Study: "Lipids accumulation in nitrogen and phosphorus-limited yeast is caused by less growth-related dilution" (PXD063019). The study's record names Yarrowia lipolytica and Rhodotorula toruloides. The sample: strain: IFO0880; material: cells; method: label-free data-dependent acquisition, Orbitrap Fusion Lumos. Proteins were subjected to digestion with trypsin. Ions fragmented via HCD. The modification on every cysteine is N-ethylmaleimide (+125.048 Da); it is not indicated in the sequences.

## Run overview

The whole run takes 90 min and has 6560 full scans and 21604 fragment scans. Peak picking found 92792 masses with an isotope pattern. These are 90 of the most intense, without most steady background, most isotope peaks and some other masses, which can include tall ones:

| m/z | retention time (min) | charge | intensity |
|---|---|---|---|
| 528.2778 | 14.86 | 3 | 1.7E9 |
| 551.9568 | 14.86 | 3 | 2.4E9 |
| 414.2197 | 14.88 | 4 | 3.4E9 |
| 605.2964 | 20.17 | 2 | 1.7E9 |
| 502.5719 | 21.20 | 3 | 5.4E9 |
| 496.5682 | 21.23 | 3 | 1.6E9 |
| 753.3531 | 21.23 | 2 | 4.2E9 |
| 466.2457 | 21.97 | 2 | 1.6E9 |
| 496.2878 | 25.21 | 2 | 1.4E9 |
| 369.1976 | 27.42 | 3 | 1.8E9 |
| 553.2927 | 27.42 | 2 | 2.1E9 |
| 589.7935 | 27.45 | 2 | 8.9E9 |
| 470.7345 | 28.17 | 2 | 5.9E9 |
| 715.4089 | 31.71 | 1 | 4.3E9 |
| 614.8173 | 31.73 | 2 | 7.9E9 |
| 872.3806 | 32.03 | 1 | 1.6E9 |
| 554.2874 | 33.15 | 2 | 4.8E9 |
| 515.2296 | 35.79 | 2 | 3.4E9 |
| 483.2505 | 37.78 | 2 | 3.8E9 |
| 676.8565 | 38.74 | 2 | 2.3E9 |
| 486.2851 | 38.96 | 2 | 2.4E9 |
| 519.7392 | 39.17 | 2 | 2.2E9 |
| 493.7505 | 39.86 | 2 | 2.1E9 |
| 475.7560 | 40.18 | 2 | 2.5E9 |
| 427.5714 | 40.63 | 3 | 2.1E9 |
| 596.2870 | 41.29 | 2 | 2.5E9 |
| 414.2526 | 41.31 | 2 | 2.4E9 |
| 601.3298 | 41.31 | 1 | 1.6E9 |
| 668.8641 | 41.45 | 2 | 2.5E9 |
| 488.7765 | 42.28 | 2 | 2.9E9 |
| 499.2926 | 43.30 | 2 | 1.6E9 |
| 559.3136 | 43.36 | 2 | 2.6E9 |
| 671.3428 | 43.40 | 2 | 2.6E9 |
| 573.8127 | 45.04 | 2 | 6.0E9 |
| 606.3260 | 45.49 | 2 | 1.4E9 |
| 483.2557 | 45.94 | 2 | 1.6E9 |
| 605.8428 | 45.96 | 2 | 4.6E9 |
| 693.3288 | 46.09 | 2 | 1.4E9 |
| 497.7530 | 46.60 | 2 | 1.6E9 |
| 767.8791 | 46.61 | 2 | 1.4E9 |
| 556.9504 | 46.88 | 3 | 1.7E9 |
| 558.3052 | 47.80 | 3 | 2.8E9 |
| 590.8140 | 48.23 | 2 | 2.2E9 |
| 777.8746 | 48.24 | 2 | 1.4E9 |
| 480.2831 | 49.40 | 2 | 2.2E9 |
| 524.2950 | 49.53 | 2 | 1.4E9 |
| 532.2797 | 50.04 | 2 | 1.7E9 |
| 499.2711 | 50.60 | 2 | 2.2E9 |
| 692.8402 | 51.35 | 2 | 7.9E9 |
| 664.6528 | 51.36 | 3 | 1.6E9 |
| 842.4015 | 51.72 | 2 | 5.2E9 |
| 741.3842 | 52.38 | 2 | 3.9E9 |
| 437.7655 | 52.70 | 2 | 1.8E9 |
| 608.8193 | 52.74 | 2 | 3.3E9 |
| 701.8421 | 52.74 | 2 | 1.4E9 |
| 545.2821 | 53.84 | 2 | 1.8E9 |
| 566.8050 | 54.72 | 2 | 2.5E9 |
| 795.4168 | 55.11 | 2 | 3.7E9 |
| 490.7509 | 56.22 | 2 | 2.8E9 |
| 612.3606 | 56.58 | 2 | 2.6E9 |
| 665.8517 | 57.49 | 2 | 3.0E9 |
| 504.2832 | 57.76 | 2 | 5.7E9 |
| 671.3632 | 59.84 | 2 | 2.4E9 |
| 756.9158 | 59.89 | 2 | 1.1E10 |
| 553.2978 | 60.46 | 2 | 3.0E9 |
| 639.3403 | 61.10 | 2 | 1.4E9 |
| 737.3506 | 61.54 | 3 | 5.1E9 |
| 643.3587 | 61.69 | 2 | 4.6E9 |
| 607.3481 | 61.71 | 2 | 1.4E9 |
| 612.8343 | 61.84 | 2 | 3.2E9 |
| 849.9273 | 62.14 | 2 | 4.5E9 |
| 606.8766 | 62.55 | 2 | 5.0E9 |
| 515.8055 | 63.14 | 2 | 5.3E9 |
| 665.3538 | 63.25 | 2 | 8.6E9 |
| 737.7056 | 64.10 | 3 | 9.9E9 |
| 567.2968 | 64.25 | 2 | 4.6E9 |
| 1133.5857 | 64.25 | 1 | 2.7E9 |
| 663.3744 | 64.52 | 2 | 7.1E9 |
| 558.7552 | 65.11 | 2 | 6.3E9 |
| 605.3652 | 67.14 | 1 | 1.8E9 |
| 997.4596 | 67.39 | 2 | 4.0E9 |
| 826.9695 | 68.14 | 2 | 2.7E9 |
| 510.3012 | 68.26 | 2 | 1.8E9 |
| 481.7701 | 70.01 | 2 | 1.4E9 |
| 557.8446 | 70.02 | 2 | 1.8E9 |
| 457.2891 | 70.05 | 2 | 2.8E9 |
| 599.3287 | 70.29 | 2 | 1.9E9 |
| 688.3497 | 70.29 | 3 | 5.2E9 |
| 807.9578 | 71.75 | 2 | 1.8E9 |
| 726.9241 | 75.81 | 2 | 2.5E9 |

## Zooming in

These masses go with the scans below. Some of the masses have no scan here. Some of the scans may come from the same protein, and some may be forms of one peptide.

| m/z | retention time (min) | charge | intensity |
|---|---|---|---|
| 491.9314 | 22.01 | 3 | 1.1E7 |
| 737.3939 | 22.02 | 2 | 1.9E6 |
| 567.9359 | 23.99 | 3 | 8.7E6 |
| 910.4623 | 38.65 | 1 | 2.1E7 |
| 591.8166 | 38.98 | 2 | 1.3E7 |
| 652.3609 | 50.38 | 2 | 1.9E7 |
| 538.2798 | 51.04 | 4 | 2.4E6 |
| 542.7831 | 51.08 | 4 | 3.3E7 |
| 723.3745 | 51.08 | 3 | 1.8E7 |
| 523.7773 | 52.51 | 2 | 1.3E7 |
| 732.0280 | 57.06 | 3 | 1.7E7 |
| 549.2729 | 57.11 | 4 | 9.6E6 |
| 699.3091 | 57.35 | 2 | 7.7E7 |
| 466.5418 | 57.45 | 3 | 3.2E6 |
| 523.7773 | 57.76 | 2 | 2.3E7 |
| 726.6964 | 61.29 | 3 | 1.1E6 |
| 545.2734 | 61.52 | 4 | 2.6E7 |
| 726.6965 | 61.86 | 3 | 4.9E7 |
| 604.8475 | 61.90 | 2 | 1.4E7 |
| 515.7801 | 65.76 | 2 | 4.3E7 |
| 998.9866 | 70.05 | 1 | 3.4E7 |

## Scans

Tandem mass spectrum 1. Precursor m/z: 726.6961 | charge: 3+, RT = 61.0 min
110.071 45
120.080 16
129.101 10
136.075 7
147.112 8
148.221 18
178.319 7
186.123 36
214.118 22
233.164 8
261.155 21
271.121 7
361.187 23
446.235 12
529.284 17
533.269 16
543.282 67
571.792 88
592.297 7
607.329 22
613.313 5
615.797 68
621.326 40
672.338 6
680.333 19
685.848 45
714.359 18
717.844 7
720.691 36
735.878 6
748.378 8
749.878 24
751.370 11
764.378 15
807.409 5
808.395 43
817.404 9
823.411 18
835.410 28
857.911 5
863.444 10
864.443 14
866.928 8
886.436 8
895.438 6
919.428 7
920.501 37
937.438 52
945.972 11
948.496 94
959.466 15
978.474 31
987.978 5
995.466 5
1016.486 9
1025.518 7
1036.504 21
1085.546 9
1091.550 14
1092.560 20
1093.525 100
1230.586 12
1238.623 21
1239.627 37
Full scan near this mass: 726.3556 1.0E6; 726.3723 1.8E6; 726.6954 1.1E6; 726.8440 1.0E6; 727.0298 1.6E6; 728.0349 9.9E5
ID: MRYPSLSIHGVEGAFSGQGGK [0.99]
Fragment ions:
m/z 1093.53: y12
m/z 948.50: b8
m/z 571.79: b10++
m/z 615.80: y13++
m/z 543.28: b9++
m/z 937.44: y10
m/z 685.85: b12++
m/z 110.07: imm(H)
m/z 808.40: y9
m/z 621.33: b11++
m/z 920.50: a8
m/z 186.12: y2-H2O
m/z 720.69: precursor-H2O+++
m/z 835.41: b7
m/z 749.88: b14++
m/z 261.16: y3
m/z 1036.50: y11
m/z 680.33: y7
m/z 823.41: b15++
m/z 714.36: b13++
m/z 533.27: y6
m/z 120.08: imm(F)
m/z 959.47: b18++
m/z 864.44: y18++
m/z 1230.59: y13
m/z 446.24: y5
m/z 751.37: y8
m/z 945.97: y19++
m/z 129.10: y1-H2O
m/z 1085.55: b9
m/z 817.40: b7-H2O
m/z 1016.49: b20++
m/z 866.93: b16++
m/z 748.38: b6
m/z 886.44: b17-H2O++
m/z 147.11: y1
m/z 919.43: y10-H2O
m/z 271.12: b2-NH3
m/z 136.08: imm(Y)
m/z 895.44: b17++
m/z 672.34: y14++
m/z 987.98: b19++

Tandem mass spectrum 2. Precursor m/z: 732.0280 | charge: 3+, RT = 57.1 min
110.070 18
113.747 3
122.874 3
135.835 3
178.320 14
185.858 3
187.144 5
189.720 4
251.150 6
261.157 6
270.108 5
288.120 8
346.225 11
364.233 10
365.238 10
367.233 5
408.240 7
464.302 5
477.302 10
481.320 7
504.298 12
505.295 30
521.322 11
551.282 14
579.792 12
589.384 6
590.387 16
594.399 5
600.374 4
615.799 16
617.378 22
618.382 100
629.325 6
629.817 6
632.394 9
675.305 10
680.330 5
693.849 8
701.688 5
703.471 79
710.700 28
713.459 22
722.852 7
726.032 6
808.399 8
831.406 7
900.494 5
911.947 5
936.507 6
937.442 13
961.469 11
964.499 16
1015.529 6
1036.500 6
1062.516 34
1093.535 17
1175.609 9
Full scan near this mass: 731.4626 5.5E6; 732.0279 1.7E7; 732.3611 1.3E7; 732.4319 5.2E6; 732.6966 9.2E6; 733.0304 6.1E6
Compared with scan 1, the neutral mass is about 16.00 Da heavier. The peaks in common include that scan's y3, y9, y10, y11, y12 and y13++. Moved by the same mass, divided by the ion's charge: that scan's b8 to 964.50, b9++ to 551.28, b10++ to 579.79, b11++ to 629.33, b12++ to 693.85.
ID: M(+15.99)RYPSLSIHGVEGAFSGQGGK [0.90]
Fragment ions:
m/z 710.70: precursor-CH4SO+++
m/z 110.07: imm(H)
m/z 1093.54: y12
m/z 615.80: y13++
m/z 964.50: b8
m/z 551.28: b9++
m/z 937.44: y10
m/z 579.79: b10++
m/z 808.40: y9
m/z 693.85: b12++
m/z 831.41: b15++
m/z 726.03: precursor-H2O+++
m/z 629.33: b11++
m/z 1036.50: y11
m/z 261.16: y3
m/z 936.51: a8
m/z 900.49: b8-CH4SO

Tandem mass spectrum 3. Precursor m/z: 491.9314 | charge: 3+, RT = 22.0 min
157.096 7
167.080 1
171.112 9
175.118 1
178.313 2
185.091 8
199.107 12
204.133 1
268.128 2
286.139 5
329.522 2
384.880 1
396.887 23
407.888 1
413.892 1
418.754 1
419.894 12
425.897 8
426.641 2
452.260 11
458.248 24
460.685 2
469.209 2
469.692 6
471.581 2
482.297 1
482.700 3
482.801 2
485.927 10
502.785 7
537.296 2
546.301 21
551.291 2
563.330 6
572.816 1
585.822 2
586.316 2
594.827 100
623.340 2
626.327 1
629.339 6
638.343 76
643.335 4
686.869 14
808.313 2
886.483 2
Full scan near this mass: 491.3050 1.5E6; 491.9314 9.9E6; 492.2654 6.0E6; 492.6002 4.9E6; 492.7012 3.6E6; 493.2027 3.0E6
ID: TPSPSTPSRPPPPR [0.99]
Fragment ions:
m/z 594.83: y11++
m/z 638.34: y12++
m/z 458.25: y13+++
m/z 396.89: y11+++
m/z 546.30: y10++
m/z 686.87: y13++
m/z 199.11: b2
m/z 452.26: y8++
m/z 485.93: precursor-H2O+++
m/z 171.11: a2
m/z 185.09: int. PS
m/z 425.90: y12+++
m/z 502.79: y9++
m/z 157.10: int. PS-CO
m/z 629.34: y12-H2O++
m/z 563.33: y5
m/z 286.14: b3
m/z 268.13: b3-H2O
m/z 537.30: y10-H2O++
m/z 886.48: y8-NH3
m/z 585.82: y11-H2O++
m/z 586.32: y11-NH3++
m/z 175.12: y1
m/z 167.08: int. PS-H2O
m/z 626.33: int. PSTPSR

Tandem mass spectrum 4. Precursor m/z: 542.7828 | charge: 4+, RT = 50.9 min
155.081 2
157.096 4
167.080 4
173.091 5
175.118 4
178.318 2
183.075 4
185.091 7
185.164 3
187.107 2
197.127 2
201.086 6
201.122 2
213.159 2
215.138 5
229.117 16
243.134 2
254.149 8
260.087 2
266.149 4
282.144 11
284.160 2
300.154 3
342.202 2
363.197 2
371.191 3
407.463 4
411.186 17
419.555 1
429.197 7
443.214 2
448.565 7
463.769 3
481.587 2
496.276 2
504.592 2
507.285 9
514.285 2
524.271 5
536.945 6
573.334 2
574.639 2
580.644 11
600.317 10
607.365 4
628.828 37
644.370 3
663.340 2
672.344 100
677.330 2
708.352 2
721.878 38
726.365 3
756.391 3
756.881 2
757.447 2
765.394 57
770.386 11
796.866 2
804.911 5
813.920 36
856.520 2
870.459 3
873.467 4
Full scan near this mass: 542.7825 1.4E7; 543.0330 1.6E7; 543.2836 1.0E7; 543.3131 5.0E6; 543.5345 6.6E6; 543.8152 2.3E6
ID: EAVEIPSVSGDASYRPHVVR [0.99]
Fragment ions:
m/z 672.34: y12++
m/z 765.39: y14++
m/z 721.88: y13++
m/z 628.83: y11++
m/z 813.92: y15++
m/z 411.19: b4-H2O
m/z 229.12: int. VE
m/z 580.64: y16+++
m/z 282.14: b3-H2O
m/z 600.32: y10++
m/z 507.29: y8++
m/z 185.09: int. PS
m/z 448.57: y12+++
m/z 429.20: b4
m/z 201.09: b2
m/z 215.14: int. EI-CO
m/z 804.91: y15-H2O++
m/z 173.09: a2
m/z 524.27: b5-H2O
m/z 175.12: y1
m/z 183.08: b2-H2O
m/z 157.10: int. PS-CO
m/z 167.08: int. PS-H2O
m/z 607.37: y5
m/z 266.15: int. PSV-H2O
m/z 463.77: y7++
m/z 300.15: b3
m/z 756.39: y14-H2O++
m/z 371.19: int. PSVS
m/z 870.46: y16++
m/z 726.37: b7
m/z 708.35: b7-H2O
m/z 342.20: int. VEI
m/z 663.34: y12-H2O++
m/z 756.88: y14-NH3++
m/z 201.12: int. VE-CO
m/z 260.09: int. SGD
m/z 284.16: int. PSV
m/z 481.59: y13+++
m/z 187.11: int. SV
m/z 243.13: int. EI
m/z 419.56: y11+++

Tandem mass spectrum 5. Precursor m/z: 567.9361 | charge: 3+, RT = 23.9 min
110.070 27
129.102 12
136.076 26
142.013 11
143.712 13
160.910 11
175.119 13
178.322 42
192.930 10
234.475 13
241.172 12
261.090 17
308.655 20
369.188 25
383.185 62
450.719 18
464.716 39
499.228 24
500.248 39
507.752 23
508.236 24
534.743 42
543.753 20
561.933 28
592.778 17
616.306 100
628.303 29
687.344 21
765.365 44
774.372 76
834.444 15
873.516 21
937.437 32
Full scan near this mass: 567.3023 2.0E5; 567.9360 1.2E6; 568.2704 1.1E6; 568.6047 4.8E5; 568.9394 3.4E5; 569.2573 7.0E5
ID: DRLDQHYSAPGESAR [0.99]
Fragment ions:
m/z 616.31: y6
m/z 774.37: y8
m/z 383.19: b6++
m/z 765.37: b6
m/z 534.74: b9-H2O++
m/z 464.72: b7++
m/z 500.25: b4
m/z 937.44: y9
m/z 628.30: b5
m/z 561.93: precursor-H2O+++
m/z 110.07: imm(H)
m/z 136.08: imm(Y)
m/z 499.23: b8-H2O++
m/z 508.24: b8++
m/z 687.34: y7
m/z 308.66: y6++
m/z 543.75: b9++
m/z 592.78: y11-H2O++
m/z 175.12: y1

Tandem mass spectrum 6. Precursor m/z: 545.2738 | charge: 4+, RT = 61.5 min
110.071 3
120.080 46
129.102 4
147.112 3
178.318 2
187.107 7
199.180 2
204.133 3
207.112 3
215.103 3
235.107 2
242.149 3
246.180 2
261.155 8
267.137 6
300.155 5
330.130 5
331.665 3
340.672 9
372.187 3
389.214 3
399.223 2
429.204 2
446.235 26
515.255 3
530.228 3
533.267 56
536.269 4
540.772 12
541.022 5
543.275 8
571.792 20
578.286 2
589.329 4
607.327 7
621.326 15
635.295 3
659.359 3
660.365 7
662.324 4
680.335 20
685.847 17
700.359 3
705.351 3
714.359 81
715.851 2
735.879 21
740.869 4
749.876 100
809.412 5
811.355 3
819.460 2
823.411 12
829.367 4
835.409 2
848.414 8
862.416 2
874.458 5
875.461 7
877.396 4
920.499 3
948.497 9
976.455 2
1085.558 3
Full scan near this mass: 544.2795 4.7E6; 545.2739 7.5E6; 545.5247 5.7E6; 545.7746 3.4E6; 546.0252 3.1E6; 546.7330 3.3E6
Same neutral mass as scan 1, in a different charge state and at about the same time. Shared peaks include scan 1's b13++, b14++, b15++, y1, y3, y5, y6 and y7.
ID: MRYPSLSIHGVEGAFSGQGGK [0.99]
Fragment ions:
m/z 749.88: b14++
m/z 714.36: b13++
m/z 533.27: y6
m/z 120.08: imm(F)
m/z 446.24: y5
m/z 571.79: b10++
m/z 680.34: y7
m/z 685.85: b12++
m/z 621.33: b11++
m/z 823.41: b15++
m/z 540.77: precursor-H2O++++
m/z 340.67: y7++
m/z 948.50: b8
m/z 261.16: y3
m/z 543.28: b9++
m/z 187.11: y2-NH3
m/z 267.14: y6++
m/z 541.02: precursor-NH3++++
m/z 662.32: y7-H2O
m/z 740.87: b14-H2O++
m/z 129.10: y1-H2O
m/z 110.07: imm(H)
m/z 372.19: y4-NH3
m/z 1085.56: b9
m/z 207.11: int. FS-CO
m/z 147.11: y1
m/z 920.50: a8
m/z 635.30: b5
m/z 705.35: b13-H2O++
m/z 389.21: y4
m/z 204.13: y2
m/z 515.26: y6-H2O
m/z 331.67: y7-H2O++
m/z 235.11: int. FS
m/z 429.20: y5-NH3
m/z 578.29: b16+++
m/z 715.85: y15++
m/z 835.41: b7

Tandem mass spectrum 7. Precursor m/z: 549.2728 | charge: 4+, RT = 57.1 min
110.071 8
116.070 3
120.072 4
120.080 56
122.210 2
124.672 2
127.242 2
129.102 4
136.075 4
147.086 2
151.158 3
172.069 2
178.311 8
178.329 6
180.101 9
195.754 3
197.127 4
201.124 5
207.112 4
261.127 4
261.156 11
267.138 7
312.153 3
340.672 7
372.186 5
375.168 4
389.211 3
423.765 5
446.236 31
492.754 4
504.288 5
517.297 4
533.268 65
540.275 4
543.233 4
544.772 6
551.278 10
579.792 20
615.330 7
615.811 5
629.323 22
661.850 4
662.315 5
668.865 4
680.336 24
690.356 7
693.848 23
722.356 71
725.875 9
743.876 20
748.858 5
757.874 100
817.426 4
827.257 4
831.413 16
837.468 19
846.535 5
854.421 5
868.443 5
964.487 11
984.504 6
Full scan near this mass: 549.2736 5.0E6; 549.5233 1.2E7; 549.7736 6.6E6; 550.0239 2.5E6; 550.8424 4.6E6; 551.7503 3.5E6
The same neutral mass as scan 2, in a different charge state and at about the same time. The peaks in common include that scan's b8, b9++, b10++, b11++, b12++, b15++ and y3.
ID: M(+15.99)RYPSLSIHGVEGAFSGQGGK [0.99]
Fragment ions:
m/z 757.87: b14++
m/z 722.36: b13++
m/z 533.27: y6
m/z 120.08: imm(F)
m/z 446.24: y5
m/z 680.34: y7
m/z 693.85: b12++
m/z 629.32: b11++
m/z 579.79: b10++
m/z 831.41: b15++
m/z 261.16: y3
m/z 964.49: b8
m/z 551.28: b9++
m/z 110.07: imm(H)
m/z 340.67: y7++
m/z 267.14: y6++
m/z 544.77: precursor-H2O++++
m/z 201.12: int. SL
m/z 372.19: y4-NH3
m/z 136.08: imm(Y)
m/z 129.10: y1-H2O
m/z 389.21: y4

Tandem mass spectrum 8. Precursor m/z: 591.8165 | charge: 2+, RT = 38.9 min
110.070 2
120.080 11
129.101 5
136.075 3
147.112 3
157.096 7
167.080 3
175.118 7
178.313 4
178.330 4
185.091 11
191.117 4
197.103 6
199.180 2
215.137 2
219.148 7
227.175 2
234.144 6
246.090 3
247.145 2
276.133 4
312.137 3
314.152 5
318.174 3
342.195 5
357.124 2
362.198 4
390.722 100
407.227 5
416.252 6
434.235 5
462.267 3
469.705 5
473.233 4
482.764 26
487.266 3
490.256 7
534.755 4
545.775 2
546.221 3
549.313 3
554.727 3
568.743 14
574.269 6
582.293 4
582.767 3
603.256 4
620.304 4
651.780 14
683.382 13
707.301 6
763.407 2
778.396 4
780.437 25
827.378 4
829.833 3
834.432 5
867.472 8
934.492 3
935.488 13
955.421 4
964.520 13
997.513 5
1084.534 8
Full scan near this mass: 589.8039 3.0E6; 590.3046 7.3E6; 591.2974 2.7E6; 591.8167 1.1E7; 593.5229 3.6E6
ID: FAPSPPVSPQR [0.90]
Fragment ions:
m/z 390.72: y7++
m/z 482.76: y9++
m/z 780.44: y7
m/z 964.52: y9
m/z 683.38: y6
m/z 120.08: imm(F)
m/z 185.09: int. PS
m/z 867.47: y8
m/z 157.10: int. PS-CO
m/z 175.12: y1
m/z 434.24: y8++
m/z 342.20: y6++
m/z 191.12: a2
m/z 487.27: y4
m/z 167.08: int. PS-H2O
m/z 763.41: y7-NH3

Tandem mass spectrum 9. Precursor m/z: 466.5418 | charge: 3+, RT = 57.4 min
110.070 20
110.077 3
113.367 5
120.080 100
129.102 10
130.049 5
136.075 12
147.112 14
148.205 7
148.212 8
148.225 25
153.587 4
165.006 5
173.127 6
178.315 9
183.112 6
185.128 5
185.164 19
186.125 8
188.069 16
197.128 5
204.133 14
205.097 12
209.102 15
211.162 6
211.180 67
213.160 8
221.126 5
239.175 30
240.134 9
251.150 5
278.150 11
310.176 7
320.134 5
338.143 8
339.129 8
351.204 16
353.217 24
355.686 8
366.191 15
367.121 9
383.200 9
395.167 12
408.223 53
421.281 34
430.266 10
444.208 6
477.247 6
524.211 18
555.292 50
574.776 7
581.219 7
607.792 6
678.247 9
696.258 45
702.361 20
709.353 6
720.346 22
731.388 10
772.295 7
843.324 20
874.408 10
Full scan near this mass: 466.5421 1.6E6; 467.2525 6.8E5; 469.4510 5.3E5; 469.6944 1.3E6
ID: HAEGEGDFFGFGK [0.99]
Fragment ions:
m/z 120.08: imm(F)
m/z 408.22: y4
m/z 555.29: y5
m/z 696.26: b7
m/z 843.32: b8
m/z 702.36: y6
m/z 110.07: imm(H)
m/z 524.21: b5
m/z 351.20: y3
m/z 209.10: b2
m/z 204.13: y2
m/z 147.11: y1
m/z 205.10: int. FG
m/z 395.17: b4
m/z 278.15: y5++
m/z 129.10: y1-H2O
m/z 874.41: y8
m/z 678.25: b7-H2O
m/z 338.14: b3
m/z 186.13: y2-H2O
m/z 320.13: b3-H2O

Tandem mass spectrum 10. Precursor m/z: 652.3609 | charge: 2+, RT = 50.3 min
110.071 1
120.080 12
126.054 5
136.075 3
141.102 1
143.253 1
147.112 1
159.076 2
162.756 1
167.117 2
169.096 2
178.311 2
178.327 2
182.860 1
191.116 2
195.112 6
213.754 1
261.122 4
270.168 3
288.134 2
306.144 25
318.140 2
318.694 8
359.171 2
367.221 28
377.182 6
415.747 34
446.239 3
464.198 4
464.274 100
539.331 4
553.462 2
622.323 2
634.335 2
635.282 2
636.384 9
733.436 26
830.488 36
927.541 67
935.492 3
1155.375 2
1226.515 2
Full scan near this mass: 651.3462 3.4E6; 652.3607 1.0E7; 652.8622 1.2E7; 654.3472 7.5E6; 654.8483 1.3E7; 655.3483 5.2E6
ID: SAFAPPPPPPAVR [0.99]
Fragment ions:
m/z 464.27: y9++
m/z 927.54: y9
m/z 830.49: y8
m/z 415.75: y8++
m/z 367.22: y7++
m/z 733.44: y7
m/z 306.14: b3
m/z 120.08: imm(F)
m/z 636.38: y6
m/z 318.69: y6++
m/z 377.18: b4
m/z 195.11: int. PP
m/z 539.33: y5
m/z 167.12: int. PP-CO
m/z 288.13: b3-H2O
m/z 359.17: b4-H2O
m/z 169.10: int. AP
m/z 159.08: b2
m/z 141.10: int. AP-CO

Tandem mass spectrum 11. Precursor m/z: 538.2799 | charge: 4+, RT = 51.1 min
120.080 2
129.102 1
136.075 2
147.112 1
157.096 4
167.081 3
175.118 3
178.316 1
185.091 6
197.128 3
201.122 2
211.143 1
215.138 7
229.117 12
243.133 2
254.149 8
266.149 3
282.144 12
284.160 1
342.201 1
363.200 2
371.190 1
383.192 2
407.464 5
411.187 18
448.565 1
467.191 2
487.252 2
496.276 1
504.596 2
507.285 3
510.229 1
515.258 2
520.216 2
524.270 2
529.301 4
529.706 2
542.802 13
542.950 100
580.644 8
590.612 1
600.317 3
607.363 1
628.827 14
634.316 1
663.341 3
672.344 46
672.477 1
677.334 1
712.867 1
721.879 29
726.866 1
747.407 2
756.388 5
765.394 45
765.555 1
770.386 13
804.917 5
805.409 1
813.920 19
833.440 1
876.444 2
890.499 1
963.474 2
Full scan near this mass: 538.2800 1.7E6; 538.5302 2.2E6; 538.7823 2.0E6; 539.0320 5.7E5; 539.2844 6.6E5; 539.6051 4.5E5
Compared with scan 4, this peptide measures about 18.01 Da lighter. The peaks in common include that scan's y10++, y11++, y12++, y12+++, y13++, y14++, y15++ and y16+++. Shifted by that mass: that scan's b3 to 282.14, b4 to 411.19.
ID: (-18.01)-EAVEIPSVSGDASYRPHVVR [0.75]
Fragment ions:
m/z 542.95: y15+++
m/z 672.34: y12++
m/z 765.39: y14++
m/z 721.88: y13++
m/z 813.92: y15++
m/z 411.19: b4
m/z 628.83: y11++
m/z 542.80: y9++
m/z 282.14: b3
m/z 229.12: int. VE
m/z 254.15: a3
m/z 580.64: y16+++
m/z 215.14: int. EI-CO
m/z 185.09: int. PS
m/z 804.92: y15-H2O++
m/z 756.39: y14-H2O++
m/z 157.10: int. PS-CO
m/z 600.32: y10++
m/z 175.12: y1
m/z 266.15: int. PSV-H2O
m/z 507.29: y8++
m/z 167.08: int. PS-H2O
m/z 663.34: y12-H2O++
m/z 524.27: b5
m/z 383.19: a4
m/z 201.12: int. VE-CO
m/z 136.08: imm(Y)
m/z 243.13: int. EI
m/z 876.44: b9-H2O
m/z 496.28: a5
m/z 712.87: y13-H2O++
m/z 448.57: y12+++
m/z 607.36: y5
m/z 284.16: int. PSV
m/z 371.19: int. PSVS
m/z 342.20: int. VEI
m/z 805.41: y15-NH3++
m/z 211.14: int. IP

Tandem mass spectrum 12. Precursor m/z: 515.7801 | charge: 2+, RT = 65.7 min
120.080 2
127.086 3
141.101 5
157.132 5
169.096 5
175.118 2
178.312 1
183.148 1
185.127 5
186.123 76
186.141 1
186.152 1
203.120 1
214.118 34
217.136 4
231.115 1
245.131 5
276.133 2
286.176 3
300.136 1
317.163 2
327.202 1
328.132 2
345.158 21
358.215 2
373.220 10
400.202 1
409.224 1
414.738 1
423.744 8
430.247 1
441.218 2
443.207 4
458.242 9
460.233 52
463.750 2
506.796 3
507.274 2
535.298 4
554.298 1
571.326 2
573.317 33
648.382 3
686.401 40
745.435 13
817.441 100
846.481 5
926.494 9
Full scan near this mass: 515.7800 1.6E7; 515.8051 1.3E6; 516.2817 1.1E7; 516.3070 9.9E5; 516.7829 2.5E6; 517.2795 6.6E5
ID: NVMLLPMGR [0.99]
Fragment ions:
m/z 817.44: y7
m/z 186.12: a2
m/z 460.23: y4
m/z 686.40: y6
m/z 214.12: b2
m/z 573.32: y5
m/z 345.16: b3
m/z 458.24: b4
m/z 245.13: int. ML
m/z 443.21: y4-NH3
m/z 217.14: int. ML-CO
m/z 317.16: a3
m/z 571.33: b5
m/z 175.12: y1
m/z 328.13: b3-NH3
m/z 441.22: b4-NH3
m/z 358.22: int. MLL
m/z 203.12: int. VM-CO
m/z 430.25: a4
m/z 554.30: b5-NH3
m/z 231.12: int. VM
m/z 409.22: y7++

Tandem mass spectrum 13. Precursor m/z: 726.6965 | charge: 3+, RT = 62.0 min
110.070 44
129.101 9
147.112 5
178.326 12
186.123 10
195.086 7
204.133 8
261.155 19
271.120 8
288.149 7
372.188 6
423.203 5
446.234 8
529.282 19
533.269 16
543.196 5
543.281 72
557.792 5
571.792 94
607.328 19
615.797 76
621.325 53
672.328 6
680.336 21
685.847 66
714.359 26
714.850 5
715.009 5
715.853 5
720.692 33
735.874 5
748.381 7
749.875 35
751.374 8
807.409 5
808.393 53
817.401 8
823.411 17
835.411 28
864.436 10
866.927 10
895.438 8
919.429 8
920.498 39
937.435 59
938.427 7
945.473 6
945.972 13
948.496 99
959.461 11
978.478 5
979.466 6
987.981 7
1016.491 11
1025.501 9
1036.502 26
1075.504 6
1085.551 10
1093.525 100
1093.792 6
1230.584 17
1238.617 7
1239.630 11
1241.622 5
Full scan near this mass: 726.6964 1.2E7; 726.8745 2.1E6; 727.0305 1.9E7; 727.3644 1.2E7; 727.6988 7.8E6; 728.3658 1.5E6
The same precursor as scan 1. Shared peaks include scan 1's y9, y10, y11, y12, y13, y13++, y18++ and y19++.
ID: MRYPSLSIHGVEGAFSGQGGK [0.99]
Fragment ions:
m/z 1093.53: y12
m/z 948.50: b8
m/z 571.79: b10++
m/z 615.80: y13++
m/z 543.28: b9++
m/z 685.85: b12++
m/z 937.44: y10
m/z 621.33: b11++
m/z 808.39: y9
m/z 110.07: imm(H)
m/z 920.50: a8
m/z 749.88: b14++
m/z 720.69: precursor-H2O+++
m/z 835.41: b7
m/z 1036.50: y11
m/z 714.36: b13++
m/z 680.34: y7
m/z 261.16: y3
m/z 823.41: b15++
m/z 1230.58: y13
m/z 533.27: y6
m/z 945.97: y19++
m/z 1016.49: b20++
m/z 959.46: b18++
m/z 866.93: b16++
m/z 1085.55: b9
m/z 864.44: y18++
m/z 186.12: y2-H2O
m/z 129.10: y1-H2O
m/z 446.23: y5
m/z 919.43: y10-H2O
m/z 751.37: y8
m/z 895.44: b17++
m/z 271.12: b2-NH3
m/z 817.40: b7-H2O
m/z 204.13: y2
m/z 195.09: int. HG
m/z 748.38: b6
m/z 987.98: b19++
m/z 288.15: b2
m/z 979.47: b19-NH3++
m/z 372.19: y4-NH3
m/z 1075.50: y12-H2O
m/z 715.85: y15++
m/z 147.11: y1

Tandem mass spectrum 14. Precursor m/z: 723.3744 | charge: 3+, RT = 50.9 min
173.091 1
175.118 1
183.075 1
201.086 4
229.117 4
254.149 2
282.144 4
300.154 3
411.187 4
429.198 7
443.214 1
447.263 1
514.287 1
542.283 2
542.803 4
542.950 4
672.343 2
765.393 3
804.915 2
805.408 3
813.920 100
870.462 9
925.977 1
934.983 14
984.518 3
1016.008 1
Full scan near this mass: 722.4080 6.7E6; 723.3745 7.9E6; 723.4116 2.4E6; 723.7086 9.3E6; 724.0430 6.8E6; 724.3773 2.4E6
Same neutral mass as scan 4, in a different charge state and at about the same time. The peaks in common include that scan's b2, b3, b4, y1, y12++, y14++, y15++ and y16++.
ID: EAVEIPSVSGDASYRPHVVR [0.90]
Fragment ions:
m/z 813.92: y15++
m/z 934.98: y17++
m/z 870.46: y16++
m/z 429.20: b4
m/z 229.12: int. VE
m/z 542.80: y9++
m/z 201.09: b2
m/z 411.19: b4-H2O
m/z 282.14: b3-H2O
m/z 984.52: y18++
m/z 765.39: y14++
m/z 300.15: b3
m/z 805.41: y15-NH3++
m/z 672.34: y12++
m/z 804.92: y15-H2O++
m/z 542.28: b5
m/z 925.98: y17-H2O++
m/z 514.29: a5
m/z 183.08: b2-H2O
m/z 175.12: y1
m/z 173.09: a2

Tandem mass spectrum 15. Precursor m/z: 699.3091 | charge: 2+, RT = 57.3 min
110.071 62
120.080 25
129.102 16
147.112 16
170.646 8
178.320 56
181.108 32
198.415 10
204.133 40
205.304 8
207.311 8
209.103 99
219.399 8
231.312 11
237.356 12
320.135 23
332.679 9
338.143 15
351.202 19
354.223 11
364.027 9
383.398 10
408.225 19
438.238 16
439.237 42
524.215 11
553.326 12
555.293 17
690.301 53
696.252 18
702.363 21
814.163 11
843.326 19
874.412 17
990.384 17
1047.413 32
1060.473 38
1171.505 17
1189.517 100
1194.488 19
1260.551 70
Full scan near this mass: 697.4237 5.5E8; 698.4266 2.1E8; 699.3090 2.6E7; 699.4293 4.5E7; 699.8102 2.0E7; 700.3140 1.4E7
Same neutral mass as scan 9, in a different charge state and at about the same time. Shared peaks include that scan's b8, y1, y2, y3, y4, y5, y6 and y8.
ID: HAEGEGDFFGFGK [0.99]
Fragment ions:
m/z 1189.52: y11
m/z 209.10: b2
m/z 1260.55: y12
m/z 110.07: imm(H)
m/z 690.30: precursor-H2O++
m/z 204.13: y2
m/z 1060.47: y10
m/z 1047.41: b10
m/z 181.11: a2
m/z 120.08: imm(F)
m/z 320.14: b3-H2O
m/z 702.36: y6
m/z 1194.49: b11
m/z 843.33: b8
m/z 351.20: y3
m/z 408.23: y4
m/z 696.25: b7
m/z 1171.51: y11-H2O
m/z 990.38: b9
m/z 874.41: y8
m/z 555.29: y5
m/z 129.10: y1-H2O
m/z 147.11: y1
m/z 338.14: b3
m/z 524.22: b5

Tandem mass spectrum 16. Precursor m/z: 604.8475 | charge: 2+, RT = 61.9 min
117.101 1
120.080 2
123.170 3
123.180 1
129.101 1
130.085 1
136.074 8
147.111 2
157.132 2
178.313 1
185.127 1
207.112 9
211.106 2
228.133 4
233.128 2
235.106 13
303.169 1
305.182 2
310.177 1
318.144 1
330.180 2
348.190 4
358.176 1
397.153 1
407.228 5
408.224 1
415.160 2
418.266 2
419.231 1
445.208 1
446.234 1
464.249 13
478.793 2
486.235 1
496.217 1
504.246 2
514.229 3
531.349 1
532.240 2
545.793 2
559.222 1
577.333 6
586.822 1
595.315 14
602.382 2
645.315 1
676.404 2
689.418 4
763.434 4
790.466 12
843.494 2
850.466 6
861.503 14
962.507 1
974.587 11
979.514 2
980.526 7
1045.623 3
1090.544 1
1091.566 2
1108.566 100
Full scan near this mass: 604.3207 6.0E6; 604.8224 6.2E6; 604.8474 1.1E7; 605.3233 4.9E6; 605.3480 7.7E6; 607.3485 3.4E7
ID: YALATSALLSAK [0.99]
Fragment ions:
m/z 861.50: y9
m/z 235.11: b2
m/z 790.47: y8
m/z 974.59: y10
m/z 207.11: a2
m/z 136.07: imm(Y)
m/z 689.42: y7
m/z 348.19: b3
m/z 1045.62: y11
m/z 478.79: y10-H2O++
m/z 305.18: y3
m/z 147.11: y1
m/z 843.49: y9-H2O
m/z 330.18: b3-H2O
m/z 602.38: y6
m/z 418.27: y4
m/z 419.23: b4
m/z 130.09: y1-NH3
m/z 531.35: y5
m/z 129.10: y1-H2O

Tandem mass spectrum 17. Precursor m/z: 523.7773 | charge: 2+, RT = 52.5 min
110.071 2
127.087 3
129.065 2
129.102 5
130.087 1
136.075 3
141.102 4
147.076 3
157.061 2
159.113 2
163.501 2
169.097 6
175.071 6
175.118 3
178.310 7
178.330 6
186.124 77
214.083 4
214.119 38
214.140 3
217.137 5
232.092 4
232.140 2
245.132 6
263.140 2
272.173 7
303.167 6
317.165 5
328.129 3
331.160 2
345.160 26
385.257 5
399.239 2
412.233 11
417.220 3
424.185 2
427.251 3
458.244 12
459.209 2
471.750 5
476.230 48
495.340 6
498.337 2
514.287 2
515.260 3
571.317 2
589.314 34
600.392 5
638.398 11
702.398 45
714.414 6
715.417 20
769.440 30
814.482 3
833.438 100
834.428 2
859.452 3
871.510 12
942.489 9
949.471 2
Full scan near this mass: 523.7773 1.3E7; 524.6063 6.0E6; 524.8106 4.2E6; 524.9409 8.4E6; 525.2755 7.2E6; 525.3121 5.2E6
Compared with scan 12, this peptide measures about 15.99 Da heavier. Shared peaks include scan 12's b2, b3, b4 and y1. Shifted by that mass, divided by the ion's charge: that scan's y4 to 476.23, y5 to 589.31, y6 to 702.40, y7 to 833.44, y7++ to 417.22.
ID: NVMLLPM(+15.99)GR [0.99]
Fragment ions:
m/z 833.44: y7
m/z 186.12: a2
m/z 476.23: y4
m/z 702.40: y6
m/z 214.12: b2
m/z 589.31: y5
m/z 769.44: y7-CH4SO
m/z 345.16: b3
m/z 458.24: b4
m/z 412.23: y4-CH4SO
m/z 638.40: y6-CH4SO
m/z 245.13: int. ML
m/z 217.14: int. ML-CO
m/z 317.17: a3
m/z 417.22: y7++
m/z 175.12: y1
m/z 515.26: precursor-NH3++
m/z 328.13: b3-NH3
m/z 232.14: y2
Probably mixed in: SSGVDTLLPR/2 at m/z 522.79, with b2 175.07, b3 232.09, y2 272.17, b4 331.16, y3 385.26, y4 498.34, y6 714.41

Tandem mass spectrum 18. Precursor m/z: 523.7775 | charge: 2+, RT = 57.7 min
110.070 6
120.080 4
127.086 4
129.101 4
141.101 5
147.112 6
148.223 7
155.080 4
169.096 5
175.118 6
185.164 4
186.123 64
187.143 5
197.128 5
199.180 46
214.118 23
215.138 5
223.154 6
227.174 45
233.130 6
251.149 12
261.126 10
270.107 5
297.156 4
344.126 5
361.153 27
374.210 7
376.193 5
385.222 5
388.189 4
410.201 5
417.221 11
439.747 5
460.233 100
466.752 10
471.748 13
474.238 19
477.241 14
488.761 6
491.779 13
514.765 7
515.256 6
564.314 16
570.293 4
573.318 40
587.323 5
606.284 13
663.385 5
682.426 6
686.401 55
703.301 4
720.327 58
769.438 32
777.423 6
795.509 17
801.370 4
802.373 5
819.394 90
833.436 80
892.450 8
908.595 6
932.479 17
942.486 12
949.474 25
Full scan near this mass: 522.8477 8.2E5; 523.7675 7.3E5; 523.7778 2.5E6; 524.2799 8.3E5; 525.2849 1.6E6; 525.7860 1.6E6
Same precursor as scan 17, but 5 min later. A modification may sit on another residue here, which would move the fragments between the two sites. Shared peaks include scan 17's b2, y1, y7 and y7++.
ID: NVM(+15.99)LLPMGR [0.99]
Fragment ions:
m/z 460.23: y4
m/z 833.44: y7
m/z 186.12: a2
m/z 686.40: y6
m/z 199.18: int. LL-CO
m/z 227.17: int. LL
m/z 573.32: y5
m/z 769.44: y7-CH4SO
m/z 361.15: b3
m/z 214.12: b2
m/z 474.24: b4
m/z 491.78: precursor-CH4SO++
m/z 417.22: y7++
m/z 261.13: int. M(+15.99)L
m/z 466.75: y8++
m/z 374.21: int. M(+15.99)LL
m/z 175.12: y1
m/z 233.13: int. M(+15.99)L-CO
m/z 587.32: b5
m/z 385.22: y7-CH4SO++
m/z 344.13: b3-NH3
m/z 297.16: b3-CH4SO
m/z 570.29: b5-NH3

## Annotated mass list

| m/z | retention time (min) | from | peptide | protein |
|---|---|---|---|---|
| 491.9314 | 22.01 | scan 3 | TPSPSTPSRPPPPR | Myosin-binding domain-containing protein (A0A0K3CDJ2) |
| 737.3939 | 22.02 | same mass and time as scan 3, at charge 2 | TPSPSTPSRPPPPR | Myosin-binding domain-containing protein (A0A0K3CDJ2) |
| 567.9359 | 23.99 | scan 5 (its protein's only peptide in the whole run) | DRLDQHYSAPGESAR | BY PROTMAP: gi|472587493|gb|EMS24989.1| translation release factor [Rhodosporidium toruloides NP11] gi|647398541|emb|CDR42558.1| RHTO0S07e01156g1_1 [Rhodosporidium toruloides] (A0A0K3CK06) (rests on one peptide) |
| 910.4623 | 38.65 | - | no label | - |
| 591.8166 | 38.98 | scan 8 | FAPSPPVSPQR | Myosin-binding domain-containing protein (A0A0K3CDJ2) |
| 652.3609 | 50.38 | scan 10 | SAFAPPPPPPAVR | Myosin-binding domain-containing protein (A0A0K3CDJ2) |
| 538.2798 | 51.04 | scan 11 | (-18.01)-EAVEIPSVSGDASYRPHVVR (uncertain) | Peptidase M20 dimerisation domain-containing protein (A0A2T0A026), if the peptide is right |
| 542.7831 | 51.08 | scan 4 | EAVEIPSVSGDASYRPHVVR | Peptidase M20 dimerisation domain-containing protein (A0A2T0A026) |
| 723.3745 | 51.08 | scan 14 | EAVEIPSVSGDASYRPHVVR | Peptidase M20 dimerisation domain-containing protein (A0A2T0A026) |
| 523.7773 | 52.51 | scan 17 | NVMLLPM(+15.99)GR | Peptidase M20 dimerisation domain-containing protein (A0A2T0A026) |
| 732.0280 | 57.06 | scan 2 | M(+15.99)RYPSLSIHGVEGAFSGQGGK | Peptidase M20 dimerisation domain-containing protein (A0A2T0A026) |
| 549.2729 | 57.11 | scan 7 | M(+15.99)RYPSLSIHGVEGAFSGQGGK | Peptidase M20 dimerisation domain-containing protein (A0A2T0A026) |
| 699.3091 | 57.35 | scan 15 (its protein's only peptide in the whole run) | HAEGEGDFFGFGK | Stress response protein NST1 (A0A0K3CNL1) (rests on one peptide) |
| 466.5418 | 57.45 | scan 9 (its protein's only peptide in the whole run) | HAEGEGDFFGFGK | Stress response protein NST1 (A0A0K3CNL1) (rests on one peptide) |
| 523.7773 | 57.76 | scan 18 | NVM(+15.99)LLPMGR | Peptidase M20 dimerisation domain-containing protein (A0A2T0A026) |
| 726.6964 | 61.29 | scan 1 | MRYPSLSIHGVEGAFSGQGGK | Peptidase M20 dimerisation domain-containing protein (A0A2T0A026) |
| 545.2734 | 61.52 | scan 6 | MRYPSLSIHGVEGAFSGQGGK | Peptidase M20 dimerisation domain-containing protein (A0A2T0A026) |
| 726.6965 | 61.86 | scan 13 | MRYPSLSIHGVEGAFSGQGGK | Peptidase M20 dimerisation domain-containing protein (A0A2T0A026) |
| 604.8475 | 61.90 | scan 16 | YALATSALLSAK | Myosin-binding domain-containing protein (A0A0K3CDJ2) |
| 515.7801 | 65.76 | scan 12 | NVMLLPMGR | Peptidase M20 dimerisation domain-containing protein (A0A2T0A026) |
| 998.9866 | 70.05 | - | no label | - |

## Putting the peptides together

- Scans 1, 2, 4, 6, 7, 12, 13, 14, 17 and 18: 3 peptides of Peptidase M20 dimerisation domain-containing protein (AAT19DRAFT_10210, A0A2T0A026). These scans cover residues 23-42, 309-329 and 431-439 of its 477 residues. Scan 11 may belong here too.
- Scans 3, 8, 10 and 16: 4 peptides of Myosin-binding domain-containing protein (FGENESH: predicted gene_2.281, A0A0K3CDJ2). These scans cover residues 46-59, 74-85 and 930-953 of its 1024 residues.